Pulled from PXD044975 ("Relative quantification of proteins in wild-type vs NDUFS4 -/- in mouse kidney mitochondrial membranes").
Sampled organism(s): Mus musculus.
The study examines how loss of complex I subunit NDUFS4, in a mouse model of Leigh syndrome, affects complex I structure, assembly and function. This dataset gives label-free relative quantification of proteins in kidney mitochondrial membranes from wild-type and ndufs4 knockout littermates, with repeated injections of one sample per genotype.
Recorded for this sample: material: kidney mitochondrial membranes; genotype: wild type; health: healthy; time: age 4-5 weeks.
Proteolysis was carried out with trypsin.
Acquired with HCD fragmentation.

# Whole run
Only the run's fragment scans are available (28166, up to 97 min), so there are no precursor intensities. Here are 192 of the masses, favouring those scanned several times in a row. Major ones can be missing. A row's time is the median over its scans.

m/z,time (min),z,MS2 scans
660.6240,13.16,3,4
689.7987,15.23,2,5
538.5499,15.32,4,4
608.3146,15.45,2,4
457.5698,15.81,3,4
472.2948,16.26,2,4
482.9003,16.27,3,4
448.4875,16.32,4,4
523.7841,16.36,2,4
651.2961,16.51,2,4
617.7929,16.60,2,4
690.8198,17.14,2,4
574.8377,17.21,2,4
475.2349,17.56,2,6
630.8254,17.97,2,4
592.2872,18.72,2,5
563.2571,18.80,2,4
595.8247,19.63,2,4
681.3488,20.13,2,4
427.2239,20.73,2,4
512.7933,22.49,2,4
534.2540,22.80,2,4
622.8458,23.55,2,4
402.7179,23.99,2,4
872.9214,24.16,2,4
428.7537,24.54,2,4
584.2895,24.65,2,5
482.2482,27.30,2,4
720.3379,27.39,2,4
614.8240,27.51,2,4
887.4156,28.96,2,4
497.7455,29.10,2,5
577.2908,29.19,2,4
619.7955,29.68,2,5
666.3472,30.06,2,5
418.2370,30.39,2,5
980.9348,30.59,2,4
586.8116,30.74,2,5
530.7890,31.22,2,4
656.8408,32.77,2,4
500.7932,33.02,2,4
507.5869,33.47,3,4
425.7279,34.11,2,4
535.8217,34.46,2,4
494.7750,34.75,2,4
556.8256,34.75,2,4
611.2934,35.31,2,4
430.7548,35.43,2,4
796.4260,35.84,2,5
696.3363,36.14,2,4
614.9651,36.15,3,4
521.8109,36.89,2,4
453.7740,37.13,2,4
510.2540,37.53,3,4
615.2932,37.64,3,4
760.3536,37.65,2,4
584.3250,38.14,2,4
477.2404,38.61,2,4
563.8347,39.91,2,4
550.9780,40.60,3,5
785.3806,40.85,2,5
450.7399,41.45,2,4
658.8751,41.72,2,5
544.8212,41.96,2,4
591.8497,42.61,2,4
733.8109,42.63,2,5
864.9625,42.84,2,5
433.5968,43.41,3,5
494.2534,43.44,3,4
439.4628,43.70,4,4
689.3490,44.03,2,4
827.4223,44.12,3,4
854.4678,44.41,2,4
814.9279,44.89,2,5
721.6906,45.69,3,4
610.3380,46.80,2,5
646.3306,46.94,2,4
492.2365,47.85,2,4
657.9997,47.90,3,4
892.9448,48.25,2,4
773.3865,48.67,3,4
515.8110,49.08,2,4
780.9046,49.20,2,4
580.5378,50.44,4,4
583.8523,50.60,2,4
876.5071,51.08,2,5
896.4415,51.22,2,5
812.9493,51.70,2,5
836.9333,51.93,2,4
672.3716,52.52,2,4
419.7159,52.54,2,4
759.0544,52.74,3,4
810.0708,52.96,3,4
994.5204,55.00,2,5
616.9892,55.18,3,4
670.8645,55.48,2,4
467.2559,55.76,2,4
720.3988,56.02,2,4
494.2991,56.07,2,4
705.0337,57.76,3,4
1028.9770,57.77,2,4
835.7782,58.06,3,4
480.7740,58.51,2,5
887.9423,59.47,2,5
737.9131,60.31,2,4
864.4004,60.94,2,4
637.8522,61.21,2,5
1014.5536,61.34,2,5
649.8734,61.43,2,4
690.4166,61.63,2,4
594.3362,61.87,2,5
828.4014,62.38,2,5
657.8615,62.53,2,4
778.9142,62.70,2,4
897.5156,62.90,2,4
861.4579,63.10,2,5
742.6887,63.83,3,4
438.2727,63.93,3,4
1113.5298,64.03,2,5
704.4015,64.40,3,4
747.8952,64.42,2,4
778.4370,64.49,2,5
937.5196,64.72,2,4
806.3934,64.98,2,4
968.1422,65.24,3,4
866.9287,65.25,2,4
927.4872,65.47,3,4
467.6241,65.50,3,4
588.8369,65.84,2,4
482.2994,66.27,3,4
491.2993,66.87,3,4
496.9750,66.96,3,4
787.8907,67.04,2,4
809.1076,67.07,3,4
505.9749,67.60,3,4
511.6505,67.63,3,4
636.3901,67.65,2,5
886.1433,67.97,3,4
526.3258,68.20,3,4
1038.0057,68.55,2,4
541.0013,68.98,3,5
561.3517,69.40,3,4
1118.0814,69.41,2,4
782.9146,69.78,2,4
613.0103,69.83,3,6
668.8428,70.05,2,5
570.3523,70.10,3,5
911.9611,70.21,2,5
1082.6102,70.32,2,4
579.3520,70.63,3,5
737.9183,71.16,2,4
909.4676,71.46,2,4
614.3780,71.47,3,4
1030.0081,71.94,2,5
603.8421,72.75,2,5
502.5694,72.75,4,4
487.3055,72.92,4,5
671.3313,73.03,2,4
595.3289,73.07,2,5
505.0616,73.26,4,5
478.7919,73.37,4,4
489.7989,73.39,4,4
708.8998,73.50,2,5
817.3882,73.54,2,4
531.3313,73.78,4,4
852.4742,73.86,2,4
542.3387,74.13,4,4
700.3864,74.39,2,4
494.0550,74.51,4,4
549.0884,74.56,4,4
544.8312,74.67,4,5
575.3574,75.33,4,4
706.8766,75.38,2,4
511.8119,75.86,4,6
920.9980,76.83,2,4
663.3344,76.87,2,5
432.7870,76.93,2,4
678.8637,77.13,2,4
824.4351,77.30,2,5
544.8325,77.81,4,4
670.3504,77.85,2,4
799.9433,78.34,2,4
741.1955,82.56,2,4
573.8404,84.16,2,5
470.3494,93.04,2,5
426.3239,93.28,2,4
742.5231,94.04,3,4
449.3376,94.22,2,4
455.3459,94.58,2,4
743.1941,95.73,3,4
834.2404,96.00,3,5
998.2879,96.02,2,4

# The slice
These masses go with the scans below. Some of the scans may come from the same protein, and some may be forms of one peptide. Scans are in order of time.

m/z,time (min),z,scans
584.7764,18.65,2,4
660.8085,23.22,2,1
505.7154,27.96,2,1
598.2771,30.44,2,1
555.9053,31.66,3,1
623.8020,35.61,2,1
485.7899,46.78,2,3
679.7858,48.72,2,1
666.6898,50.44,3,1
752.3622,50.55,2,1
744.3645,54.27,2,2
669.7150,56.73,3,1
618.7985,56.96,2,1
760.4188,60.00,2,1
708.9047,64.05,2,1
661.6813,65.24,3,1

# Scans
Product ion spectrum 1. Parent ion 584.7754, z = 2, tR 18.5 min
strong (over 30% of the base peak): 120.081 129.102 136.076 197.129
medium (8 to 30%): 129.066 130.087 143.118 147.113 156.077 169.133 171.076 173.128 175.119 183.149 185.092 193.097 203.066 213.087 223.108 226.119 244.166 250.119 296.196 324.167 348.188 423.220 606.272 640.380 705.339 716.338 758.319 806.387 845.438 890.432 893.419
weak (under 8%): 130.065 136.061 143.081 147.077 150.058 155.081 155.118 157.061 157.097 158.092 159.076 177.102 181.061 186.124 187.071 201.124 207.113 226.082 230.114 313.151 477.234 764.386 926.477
Fragment matches: y1 +K (147.113), y3 +SN (348.188), y4 +E (477.234), y5 +E (606.272), y6 +V (705.339), y7 +T (806.387), y8 +S (893.419), b2 +AG (129.066), y1-H2O (129.102), y1-NH3 (130.087), imm F (120.081)
Interpretation: AGFSTVEESNK
Confidence: 99%

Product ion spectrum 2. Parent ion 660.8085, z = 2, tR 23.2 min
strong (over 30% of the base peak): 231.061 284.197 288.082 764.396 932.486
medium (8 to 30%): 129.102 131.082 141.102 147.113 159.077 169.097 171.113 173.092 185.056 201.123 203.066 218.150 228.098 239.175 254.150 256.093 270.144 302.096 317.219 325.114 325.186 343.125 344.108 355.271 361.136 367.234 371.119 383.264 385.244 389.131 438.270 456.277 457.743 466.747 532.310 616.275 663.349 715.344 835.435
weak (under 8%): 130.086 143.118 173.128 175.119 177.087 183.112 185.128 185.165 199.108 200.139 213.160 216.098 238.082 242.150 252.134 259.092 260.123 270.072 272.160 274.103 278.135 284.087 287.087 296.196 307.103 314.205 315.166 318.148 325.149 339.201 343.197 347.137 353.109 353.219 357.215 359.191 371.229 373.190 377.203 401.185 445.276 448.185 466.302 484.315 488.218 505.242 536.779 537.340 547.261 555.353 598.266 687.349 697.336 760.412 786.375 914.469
Fragment matches: y1 +K (147.113), y2 +A (218.150), y3 +V (317.219), y4 +Q (445.276), y5 +S (532.310), y6 +M (663.349), y7 +T (764.396), y8 +A (835.435), y9 +P (932.486), y9++ (466.747), b2 +DD (231.061), b3 +G (288.082), b4 +T (389.131), y1-H2O (129.102), y1-NH3 (130.086), y2-H2O (200.139), y2-NH3 (201.123), y9-H2O (914.469), y9-H2O++ (457.743), y11-H2O++ (536.779), b3-H2O (270.072), b4-H2O (371.119), a2 (203.066), a4 (361.136), internal GT-CO (131.082), internal PA-CO (141.102), internal VA-CO (143.118), internal GT (159.077), internal PA (169.097), internal VA (171.113), internal AT (173.092), internal TP (199.108), internal SQ (216.098), internal TPA-H2O (252.134), internal DGT-H2O (256.093), internal TPA (270.144), internal DGT (274.103), internal SQV (315.166), internal MSQ (347.137), internal PATM (401.185), internal TMSQ (448.185), internal PATMS (488.218), internal PATMSQ (616.275)
Interpretation: DDGTPATMSQVAK
Confidence: 99%

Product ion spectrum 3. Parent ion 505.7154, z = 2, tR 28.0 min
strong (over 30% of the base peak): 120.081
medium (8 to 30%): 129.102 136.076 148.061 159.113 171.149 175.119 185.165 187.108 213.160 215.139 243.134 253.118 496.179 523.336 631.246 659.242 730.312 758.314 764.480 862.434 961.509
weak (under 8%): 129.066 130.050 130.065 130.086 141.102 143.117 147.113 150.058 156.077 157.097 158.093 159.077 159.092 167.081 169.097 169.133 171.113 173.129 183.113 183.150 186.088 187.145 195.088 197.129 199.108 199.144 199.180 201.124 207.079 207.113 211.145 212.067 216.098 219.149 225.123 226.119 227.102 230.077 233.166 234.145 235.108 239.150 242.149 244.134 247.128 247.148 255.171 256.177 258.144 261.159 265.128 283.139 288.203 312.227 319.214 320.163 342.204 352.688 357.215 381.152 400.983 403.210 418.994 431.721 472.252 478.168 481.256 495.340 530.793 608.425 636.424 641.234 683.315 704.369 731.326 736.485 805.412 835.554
Fragment matches: y2 +FS (253.118), b2 +HG (195.088), b4 +GE (381.152), b5 +D (496.179), b6 +Y (659.242), b7 +V (758.314), y2-H2O (235.108), b5-H2O (478.168), b6-H2O (641.234), a6 (631.246), a7 (730.312), imm F (120.081), imm Y (136.076)
Interpretation: HGGEDYVFS
Confidence: 98%

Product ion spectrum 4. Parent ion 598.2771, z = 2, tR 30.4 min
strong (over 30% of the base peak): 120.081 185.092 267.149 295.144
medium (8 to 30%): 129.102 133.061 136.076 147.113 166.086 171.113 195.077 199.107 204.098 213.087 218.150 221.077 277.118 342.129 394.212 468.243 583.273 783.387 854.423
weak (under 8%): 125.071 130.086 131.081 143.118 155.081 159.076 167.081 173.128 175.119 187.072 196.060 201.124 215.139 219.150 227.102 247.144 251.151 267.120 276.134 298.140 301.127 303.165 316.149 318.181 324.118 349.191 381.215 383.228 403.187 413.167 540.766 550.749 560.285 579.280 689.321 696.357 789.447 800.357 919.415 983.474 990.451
Fragment matches: y1 +K (147.113), y2 +A (218.150), y3 +Y (381.215), y4 +S (468.243), y5 +D (583.273), y6 +I (696.357), y7 +S (783.387), y8 +A (854.423), y9 +E (983.474), y10++ +P (540.766), b2 +DP (213.087), b3 +E (342.129), b4 +A (413.167), y1-H2O (129.102), y1-NH3 (130.086), y2-NH3 (201.124), b2-H2O (195.077), b3-H2O (324.118), a2 (185.092), internal PEA (298.140), internal SID (316.149), imm Y (136.076)
Interpretation: DPEASIDSYAK
Confidence: 99%

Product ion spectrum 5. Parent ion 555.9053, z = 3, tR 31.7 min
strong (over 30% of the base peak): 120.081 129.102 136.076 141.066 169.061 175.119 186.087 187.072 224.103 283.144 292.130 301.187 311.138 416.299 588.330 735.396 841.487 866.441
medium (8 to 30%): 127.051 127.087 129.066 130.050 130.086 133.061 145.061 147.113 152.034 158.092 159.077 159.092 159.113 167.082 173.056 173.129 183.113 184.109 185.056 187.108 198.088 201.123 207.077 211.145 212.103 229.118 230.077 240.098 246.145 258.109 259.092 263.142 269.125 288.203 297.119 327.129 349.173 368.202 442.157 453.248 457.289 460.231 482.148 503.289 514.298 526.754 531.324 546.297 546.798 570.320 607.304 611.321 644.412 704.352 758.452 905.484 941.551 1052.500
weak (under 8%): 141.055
Fragment matches: y1 +K (147.113), y3 +PG (301.187), y4 +R (457.289), y5 +M (588.330), y6 +F (735.396), y6++ (368.202), y7 +M (866.441), y9 +GE (1052.500), y9++ (526.754), b2 +DG (173.056), y1-H2O (129.102), y1-NH3 (130.086), y2-NH3 (187.108), b5-NH3 (482.148), a2 (145.061), internal GPN (269.125), internal PND (327.129), internal PNDD (442.157), imm F (120.081)
Interpretation: DGPNDDGEMFMRPGK
Confidence: 99%

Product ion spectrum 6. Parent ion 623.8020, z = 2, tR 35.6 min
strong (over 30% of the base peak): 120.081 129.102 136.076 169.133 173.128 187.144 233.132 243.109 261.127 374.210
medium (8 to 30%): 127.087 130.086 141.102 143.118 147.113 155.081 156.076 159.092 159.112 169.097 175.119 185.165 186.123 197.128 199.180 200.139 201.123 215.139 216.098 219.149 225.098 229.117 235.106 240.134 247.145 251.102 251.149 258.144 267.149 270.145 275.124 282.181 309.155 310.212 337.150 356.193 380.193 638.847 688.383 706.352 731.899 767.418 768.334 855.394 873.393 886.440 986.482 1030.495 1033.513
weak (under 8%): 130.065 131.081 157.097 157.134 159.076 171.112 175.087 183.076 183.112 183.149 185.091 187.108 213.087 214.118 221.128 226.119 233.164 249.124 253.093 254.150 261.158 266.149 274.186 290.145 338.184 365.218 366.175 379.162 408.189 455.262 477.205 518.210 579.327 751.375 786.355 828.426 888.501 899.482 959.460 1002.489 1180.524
Fragment matches: y2 +HS (243.109), y3 +L (356.193), y4 +V (455.262), y7 +SED (786.355), y8 +S (873.393), y9 +I (986.482), b2 +M(ox)L (261.127), b3 +I (374.210), y2-H2O (225.098), y3-H2O (338.184), y8-H2O (855.394), b2-CH4SO (197.128), b3-CH4SO (310.212), a2 (233.132)
Interpretation: M(ox)LISSEDVLHS
Confidence: 99%

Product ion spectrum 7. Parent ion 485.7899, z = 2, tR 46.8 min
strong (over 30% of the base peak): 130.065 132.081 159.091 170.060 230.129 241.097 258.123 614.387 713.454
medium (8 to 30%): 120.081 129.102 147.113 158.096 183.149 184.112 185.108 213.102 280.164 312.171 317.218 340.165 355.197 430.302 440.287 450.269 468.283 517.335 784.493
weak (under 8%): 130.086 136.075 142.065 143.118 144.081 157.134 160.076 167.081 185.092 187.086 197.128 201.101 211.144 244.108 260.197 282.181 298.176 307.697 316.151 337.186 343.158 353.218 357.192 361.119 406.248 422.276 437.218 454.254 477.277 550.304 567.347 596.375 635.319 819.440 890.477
Fragment matches: y1 +K (147.113), y2 +L (260.197), y3 +G (317.218), y4 +L (430.302), y5 +S (517.335), y6 +P (614.387), y6++ (307.697), y7 +V (713.454), y8 +A (784.493), b2 +WA (258.123), b3 +V (357.192), y1-H2O (129.102), y1-NH3 (130.086), y6-H2O (596.375), a2 (230.129), prec-NH3++ (477.277), internal PS-H2O (167.081), internal PS (185.092), internal VP (197.128), internal PSL-H2O (280.164), internal PSL (298.176), internal AVPS (355.197), internal PSLGL (468.283), imm W (159.091)
Interpretation: WAVPSLGLK
Confidence: 99%

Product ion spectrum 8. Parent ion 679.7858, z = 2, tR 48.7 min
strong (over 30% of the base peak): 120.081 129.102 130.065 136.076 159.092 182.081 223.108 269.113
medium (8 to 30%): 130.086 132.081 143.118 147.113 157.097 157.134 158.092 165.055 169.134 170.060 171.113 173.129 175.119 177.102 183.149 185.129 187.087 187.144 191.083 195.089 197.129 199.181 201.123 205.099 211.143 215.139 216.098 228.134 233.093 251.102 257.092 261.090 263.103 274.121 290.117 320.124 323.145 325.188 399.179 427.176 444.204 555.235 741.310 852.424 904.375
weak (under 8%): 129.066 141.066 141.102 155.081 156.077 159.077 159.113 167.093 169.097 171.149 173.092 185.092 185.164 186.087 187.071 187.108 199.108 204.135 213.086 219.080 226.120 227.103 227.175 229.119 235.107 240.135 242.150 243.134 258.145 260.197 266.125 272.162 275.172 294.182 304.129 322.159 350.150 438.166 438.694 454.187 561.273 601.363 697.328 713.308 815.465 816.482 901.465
Fragment matches: y1 +Y (182.081), y2 +S (269.113), b2 +TM (233.093), b3 +G (290.117), b4 +H (427.176), b5 +Q (555.235), b6 +W (741.310), b7 +Y (904.375), y2-H2O (251.102), a2 (205.099), a4 (399.179), internal GHQ (323.145), internal MGHQ (454.187), imm Y (136.076), imm W (159.092)
Interpretation: TMGHQWYWSY
Confidence: 99%

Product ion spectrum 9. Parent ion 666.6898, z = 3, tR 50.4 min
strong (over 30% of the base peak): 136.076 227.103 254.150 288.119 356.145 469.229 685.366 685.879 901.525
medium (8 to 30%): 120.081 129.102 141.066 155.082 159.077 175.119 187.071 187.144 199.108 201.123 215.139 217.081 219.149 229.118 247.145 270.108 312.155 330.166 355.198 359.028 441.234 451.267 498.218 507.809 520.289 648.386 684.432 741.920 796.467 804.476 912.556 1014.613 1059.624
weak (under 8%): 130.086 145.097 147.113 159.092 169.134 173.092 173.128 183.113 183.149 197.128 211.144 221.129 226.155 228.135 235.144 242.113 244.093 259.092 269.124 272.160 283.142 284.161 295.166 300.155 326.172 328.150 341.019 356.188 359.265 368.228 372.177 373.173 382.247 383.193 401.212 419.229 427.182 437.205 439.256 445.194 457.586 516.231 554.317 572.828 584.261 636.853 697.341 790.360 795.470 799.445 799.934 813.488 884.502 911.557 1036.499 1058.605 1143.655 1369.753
Fragment matches: y1 +R (175.119), y4 +PFT (520.289), y5 +K (648.386), y7 +GV (804.476), y8 +P (901.525), y8++ (451.267), y9 +L (1014.613), y9++ (507.809), y10 +E (1143.655), y11++ +E (636.853), y12 +P (1369.753), y13++ +L (741.920), b2 +AD (187.071), b3 +T (288.119), b5 +LD (516.231), y8-NH3 (884.502), b3-H2O (270.108), b4-H2O (383.193), b5-H2O (498.218), a2 (159.077), internal PGV (254.150), internal DTL-H2O (312.155), internal DLP (326.172), internal DTL (330.166), internal PEE (356.145), internal EEL (372.177), internal PGVK (382.247), internal LDLP (439.256), internal DTLD (445.194), internal LPEE (469.229), imm F (120.081)
Interpretation: ADTLDLPEELPGVKPFTR
Confidence: 99%

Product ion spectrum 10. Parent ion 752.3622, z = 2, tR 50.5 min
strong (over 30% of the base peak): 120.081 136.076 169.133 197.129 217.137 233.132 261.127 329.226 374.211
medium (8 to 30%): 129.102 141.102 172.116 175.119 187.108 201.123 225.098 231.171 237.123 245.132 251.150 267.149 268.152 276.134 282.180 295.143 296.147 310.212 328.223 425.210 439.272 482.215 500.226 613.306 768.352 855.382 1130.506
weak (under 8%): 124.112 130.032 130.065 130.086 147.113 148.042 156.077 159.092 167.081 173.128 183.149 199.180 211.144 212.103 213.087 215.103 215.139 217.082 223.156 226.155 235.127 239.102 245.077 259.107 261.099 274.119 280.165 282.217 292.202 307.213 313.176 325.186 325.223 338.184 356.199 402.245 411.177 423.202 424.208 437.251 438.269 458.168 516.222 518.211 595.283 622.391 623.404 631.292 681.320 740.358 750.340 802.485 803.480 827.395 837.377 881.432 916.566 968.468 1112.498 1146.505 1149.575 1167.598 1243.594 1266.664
Compared with scan 6, the neutral mass is about 257.12 Da heavier. Recurring here: scan 6's b2 and b3. Shifted by that mass: scan 6's y2 to 500.226 (y4 here), y3 to 613.306 (y5 here), y8 to 1130.506 (y10 here), y9 to 1243.594 (y11 here).
Fragment matches: y2 +WA (276.134), y4 +HS (500.226), y5 +L (613.306), y7 +DV (827.395), y10 +SSE (1130.506), y11 +I (1243.594), b2 +M(ox)L (261.127), b3 +I (374.211), y4-H2O (482.215), y10-H2O (1112.498), b2-CH4SO (197.129), b3-CH4SO (310.212), b3-H2O (356.199), a2 (233.132), internal LHS (338.184), internal HSW (411.177), internal VLHS (437.251), imm W (159.092)
Interpretation: M(ox)LISSEDVLHSWA
Confidence: 99%

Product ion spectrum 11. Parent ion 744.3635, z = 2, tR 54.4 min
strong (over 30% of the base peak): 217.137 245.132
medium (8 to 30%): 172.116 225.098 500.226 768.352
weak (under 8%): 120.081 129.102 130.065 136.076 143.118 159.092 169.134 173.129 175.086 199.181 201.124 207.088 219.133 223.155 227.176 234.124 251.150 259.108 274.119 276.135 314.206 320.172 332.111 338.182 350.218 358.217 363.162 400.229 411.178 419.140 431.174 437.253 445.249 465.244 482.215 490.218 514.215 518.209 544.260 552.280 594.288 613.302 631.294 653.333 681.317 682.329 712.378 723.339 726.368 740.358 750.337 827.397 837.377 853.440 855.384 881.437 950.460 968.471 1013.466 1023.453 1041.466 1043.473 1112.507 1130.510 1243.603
Compared with scan 10, this peptide measures about 16.00 Da lighter. Shared peaks include that scan's y2, y4, y5, y7, y10 and y11. Moved by the same mass: scan 10's b2 to 245.132, b3 to 358.217.
Fragment matches: y2 +WA (276.135), y3 +S (363.162), y4 +H (500.226), y5 +L (613.302), y6 +V (712.378), y7 +D (827.397), y9 +SE (1043.473), y10 +S (1130.510), y11 +I (1243.603), b2 +ML (245.132), b3 +I (358.217), b4 +S (445.249), y4-H2O (482.215), y10-H2O (1112.507), a2 (217.137), internal IS-CO (173.129), internal LI-CO (199.181), internal IS (201.124), internal HS-H2O (207.088), internal LH-CO (223.155), internal HS (225.098), internal LI (227.176), internal LH (251.150), internal SW (274.119), internal LIS (314.206), internal LHS-H2O (320.172), internal SED (332.111), internal LHS (338.182), internal VLH (350.218), internal HSW (411.178), internal SSED (419.140), internal SEDV (431.174), internal VLHS (437.253), internal DVLH (465.244), imm W (159.092)
Interpretation: MLISSEDVLHSWA
Confidence: 99%

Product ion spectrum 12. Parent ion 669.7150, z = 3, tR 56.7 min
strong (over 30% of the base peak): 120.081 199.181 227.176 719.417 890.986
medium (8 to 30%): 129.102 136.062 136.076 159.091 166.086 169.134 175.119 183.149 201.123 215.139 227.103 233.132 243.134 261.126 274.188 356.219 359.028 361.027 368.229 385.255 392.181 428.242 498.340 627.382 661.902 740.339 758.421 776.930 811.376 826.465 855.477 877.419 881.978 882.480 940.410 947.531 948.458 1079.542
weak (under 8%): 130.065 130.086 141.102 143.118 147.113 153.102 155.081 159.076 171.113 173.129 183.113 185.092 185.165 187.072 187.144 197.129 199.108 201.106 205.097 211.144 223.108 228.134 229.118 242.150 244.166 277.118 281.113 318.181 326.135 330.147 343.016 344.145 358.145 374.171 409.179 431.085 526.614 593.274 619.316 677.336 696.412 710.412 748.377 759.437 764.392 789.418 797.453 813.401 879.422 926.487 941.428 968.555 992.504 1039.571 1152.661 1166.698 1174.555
Fragment matches: y1 +R (175.119), y3 +PI (385.255), y4 +L (498.340), y5 +E (627.382), y6 +M (758.421), y7 +P (855.477), y7++ (428.242), y8 +L (968.555), y10 +VV (1166.698), y11++ +R (661.902), y12++ +N(deam) (719.417), y13++ +D (776.930), y14++ +V (826.465), y15++ +E (890.986), y16++ +L (947.531), b2 +LL (227.176), b3 +E (356.219), b9 (1039.571), b10 +L (1152.661), y3-NH3 (368.229), y12-H2O++ (710.412), y15-H2O++ (881.978), y15-NH3++ (882.480), a2 (199.181), internal LP-CO (183.149), internal EV-CO (201.123), internal LP (211.144), internal LE-CO (215.139), internal EV (229.118), internal LE (243.134), internal EVD-H2O (326.135), internal EVD (344.145), internal PME (358.145)
Interpretation: LLEVDN(deam)RVVLPMELPIR
Confidence: 99%

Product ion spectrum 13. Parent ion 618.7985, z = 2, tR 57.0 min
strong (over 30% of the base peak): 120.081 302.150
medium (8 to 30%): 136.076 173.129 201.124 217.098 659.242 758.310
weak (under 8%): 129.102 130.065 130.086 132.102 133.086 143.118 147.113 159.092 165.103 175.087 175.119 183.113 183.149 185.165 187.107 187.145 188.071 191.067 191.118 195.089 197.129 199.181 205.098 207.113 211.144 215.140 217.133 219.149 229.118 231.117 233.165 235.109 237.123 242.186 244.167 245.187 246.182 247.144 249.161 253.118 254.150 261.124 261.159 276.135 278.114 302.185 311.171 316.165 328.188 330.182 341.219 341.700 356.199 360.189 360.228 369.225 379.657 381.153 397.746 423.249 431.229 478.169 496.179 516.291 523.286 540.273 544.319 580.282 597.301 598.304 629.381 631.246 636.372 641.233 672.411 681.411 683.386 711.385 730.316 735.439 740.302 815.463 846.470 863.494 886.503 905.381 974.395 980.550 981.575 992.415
Compared with scan 3, this peptide measures about 226.17 Da heavier. Recurring here: that scan's b2, b4, b5, b6 and b7.
Fragment matches: y1 +L (132.102), y2 +L (245.187), b2 +HG (195.089), b4 +GE (381.153), b5 +D (496.179), b6 +Y (659.242), b7 +V (758.310), b7++ (379.657), b8 +F (905.381), b9 +S (992.415), b5-H2O (478.169), b6-H2O (641.233), b7-H2O (740.302), b9-H2O (974.395), a6 (631.246), a7 (730.316), internal SL-CO (173.129), internal SL-H2O (183.113), internal SL (201.124), internal FS-CO (207.113), internal FS-H2O (217.098), internal VF-CO (219.149), internal FS (235.109), internal VF (247.144), imm F (120.081), imm Y (136.076)
Interpretation: HGGEDYVFSLL
Confidence: 99%

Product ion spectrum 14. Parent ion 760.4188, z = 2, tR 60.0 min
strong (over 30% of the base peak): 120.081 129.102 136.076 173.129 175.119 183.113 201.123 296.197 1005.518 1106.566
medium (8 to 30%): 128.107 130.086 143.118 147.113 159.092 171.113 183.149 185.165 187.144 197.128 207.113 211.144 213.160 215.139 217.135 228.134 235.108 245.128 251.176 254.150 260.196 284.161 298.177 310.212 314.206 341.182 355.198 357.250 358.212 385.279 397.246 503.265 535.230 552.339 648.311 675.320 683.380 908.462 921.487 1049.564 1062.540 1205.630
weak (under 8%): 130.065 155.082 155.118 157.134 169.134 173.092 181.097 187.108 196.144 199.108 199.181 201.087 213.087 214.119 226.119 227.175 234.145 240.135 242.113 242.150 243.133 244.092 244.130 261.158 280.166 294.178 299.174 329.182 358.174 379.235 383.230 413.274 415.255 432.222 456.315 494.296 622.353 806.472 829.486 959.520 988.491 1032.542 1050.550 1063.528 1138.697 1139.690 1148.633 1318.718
Fragment matches: y1 +K (147.113), y2 +L (260.196), y3 +P (357.250), y4 +V (456.315), y7 +LEM (829.486), y10 +PIV (1138.697), b2 +SF (235.108), y1-H2O (129.102), y1-NH3 (130.086), a2 (207.113), imm F (120.081)
Interpretation: SFM(ox)PIVLEMVPLK
Confidence: 65%
Runners-up: another sequence or form 35%

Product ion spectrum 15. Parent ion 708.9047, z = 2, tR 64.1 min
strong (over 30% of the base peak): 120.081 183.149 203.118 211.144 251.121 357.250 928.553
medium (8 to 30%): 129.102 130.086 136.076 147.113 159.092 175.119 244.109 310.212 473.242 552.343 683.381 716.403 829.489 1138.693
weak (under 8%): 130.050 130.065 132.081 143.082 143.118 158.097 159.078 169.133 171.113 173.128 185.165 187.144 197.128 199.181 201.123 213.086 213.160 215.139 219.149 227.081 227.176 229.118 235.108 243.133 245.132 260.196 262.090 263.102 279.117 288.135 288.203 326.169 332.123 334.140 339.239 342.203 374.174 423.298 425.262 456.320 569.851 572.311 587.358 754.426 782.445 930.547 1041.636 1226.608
Fragment matches: y1 +K (147.113), y2 +L (260.196), y3 +P (357.250), y4 +V (456.320), y5 +M (587.358), y6 +E (716.403), y7 +L (829.489), y8 +V (928.553), y9 +I (1041.636), y10 +P (1138.693), y10++ (569.851), b2 +FM (279.117), y1-H2O (129.102), y1-NH3 (130.086), y3-H2O (339.239), a2 (251.121), internal PIV (310.212), internal VLE (342.203), internal LEM (374.174), internal PIVL (423.298), internal VLEM (473.242), internal PIVLE (552.343), internal PIVLEM (683.381), imm F (120.081)
Interpretation: FMPIVLEMVPLK
Confidence: 99%

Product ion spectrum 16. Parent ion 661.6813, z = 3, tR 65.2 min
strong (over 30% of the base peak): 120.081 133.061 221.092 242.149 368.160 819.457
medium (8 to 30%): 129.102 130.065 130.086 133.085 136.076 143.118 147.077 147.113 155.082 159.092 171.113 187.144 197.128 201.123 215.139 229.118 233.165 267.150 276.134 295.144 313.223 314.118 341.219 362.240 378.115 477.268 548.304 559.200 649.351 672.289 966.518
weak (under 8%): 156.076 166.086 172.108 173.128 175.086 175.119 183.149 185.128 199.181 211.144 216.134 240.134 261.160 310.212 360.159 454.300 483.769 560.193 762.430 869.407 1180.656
Fragment matches: y1 +K (147.113), y3 +SK (362.240), y4 +N(deam) (477.268), y5 +A (548.304), y6 +T (649.351), y7 +L (762.430), y8 +G (819.457), y9 +F (966.518), y9++ (483.769), y11 +TL (1180.656), y1-H2O (129.102), y1-NH3 (130.086), b3-NH3 (314.118), b5-H2O (559.200), b6-H2O (672.289), a2 (172.108), internal MDI (360.159), internal MMD (378.115), imm F (120.081)
Interpretation: QAMMDIITLFGLTAN(deam)SKK
Confidence: 99%

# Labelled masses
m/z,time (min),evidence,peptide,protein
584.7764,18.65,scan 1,AGFSTVEESNK,Mmut
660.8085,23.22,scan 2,DDGTPATMSQVAK,Cyc1
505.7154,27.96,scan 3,HGGEDYVFS,Cyc1
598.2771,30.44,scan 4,DPEASIDSYAK,Cpt1a
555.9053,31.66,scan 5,DGPNDDGEMFMRPGK,Cyc1
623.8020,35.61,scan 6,M(ox)LISSEDVLHS,Mtco2
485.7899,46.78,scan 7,WAVPSLGLK,Mtco2
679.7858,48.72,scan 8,TMGHQWYWSY,Mtco2
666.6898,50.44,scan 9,ADTLDLPEELPGVKPFTR,Mmut
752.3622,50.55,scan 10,M(ox)LISSEDVLHSWA,Mtco2
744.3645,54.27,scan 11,MLISSEDVLHSWA,Mtco2
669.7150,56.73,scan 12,LLEVDN(deam)RVVLPMELPIR,Mtco2
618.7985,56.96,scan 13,HGGEDYVFSLL,Cyc1
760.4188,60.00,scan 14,SFM(ox)PIVLEMVPLK (uncertain),"Mtco2, if the peptide is right"
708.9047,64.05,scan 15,FMPIVLEMVPLK,Mtco2
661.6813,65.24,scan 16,QAMMDIITLFGLTAN(deam)SKK,Cpt1a

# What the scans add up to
- Scans 1 and 9: 2 peptides of Methylmalonyl-CoA mutase, mitochondrial (Mmut, P16332). These scans cover residues 74-91 and 109-119 of its 748 residues.
- Scans 2, 3, 5 and 13: 4 peptides of Cytochrome c1, heme protein, mitochondrial (Cyc1, Q9D0M3). These scans cover residues 156-170, 205-215 and 256-268 of its 325 residues.
- Scans 4 and 16: 2 peptides of Carnitine O-palmitoyltransferase 1, liver isoform (Cpt1a, P97742). These scans cover residues 431-441 and 756-773 of its 773 residues.
- Scans 6, 7, 8, 10, 11, 12 and 15: 6 peptides of Cytochrome c oxidase subunit 2 (Mtco2, P00405). These scans cover residues 99-108, 135-171 and 206-217 of its 227 residues. Scan 14 may belong here too.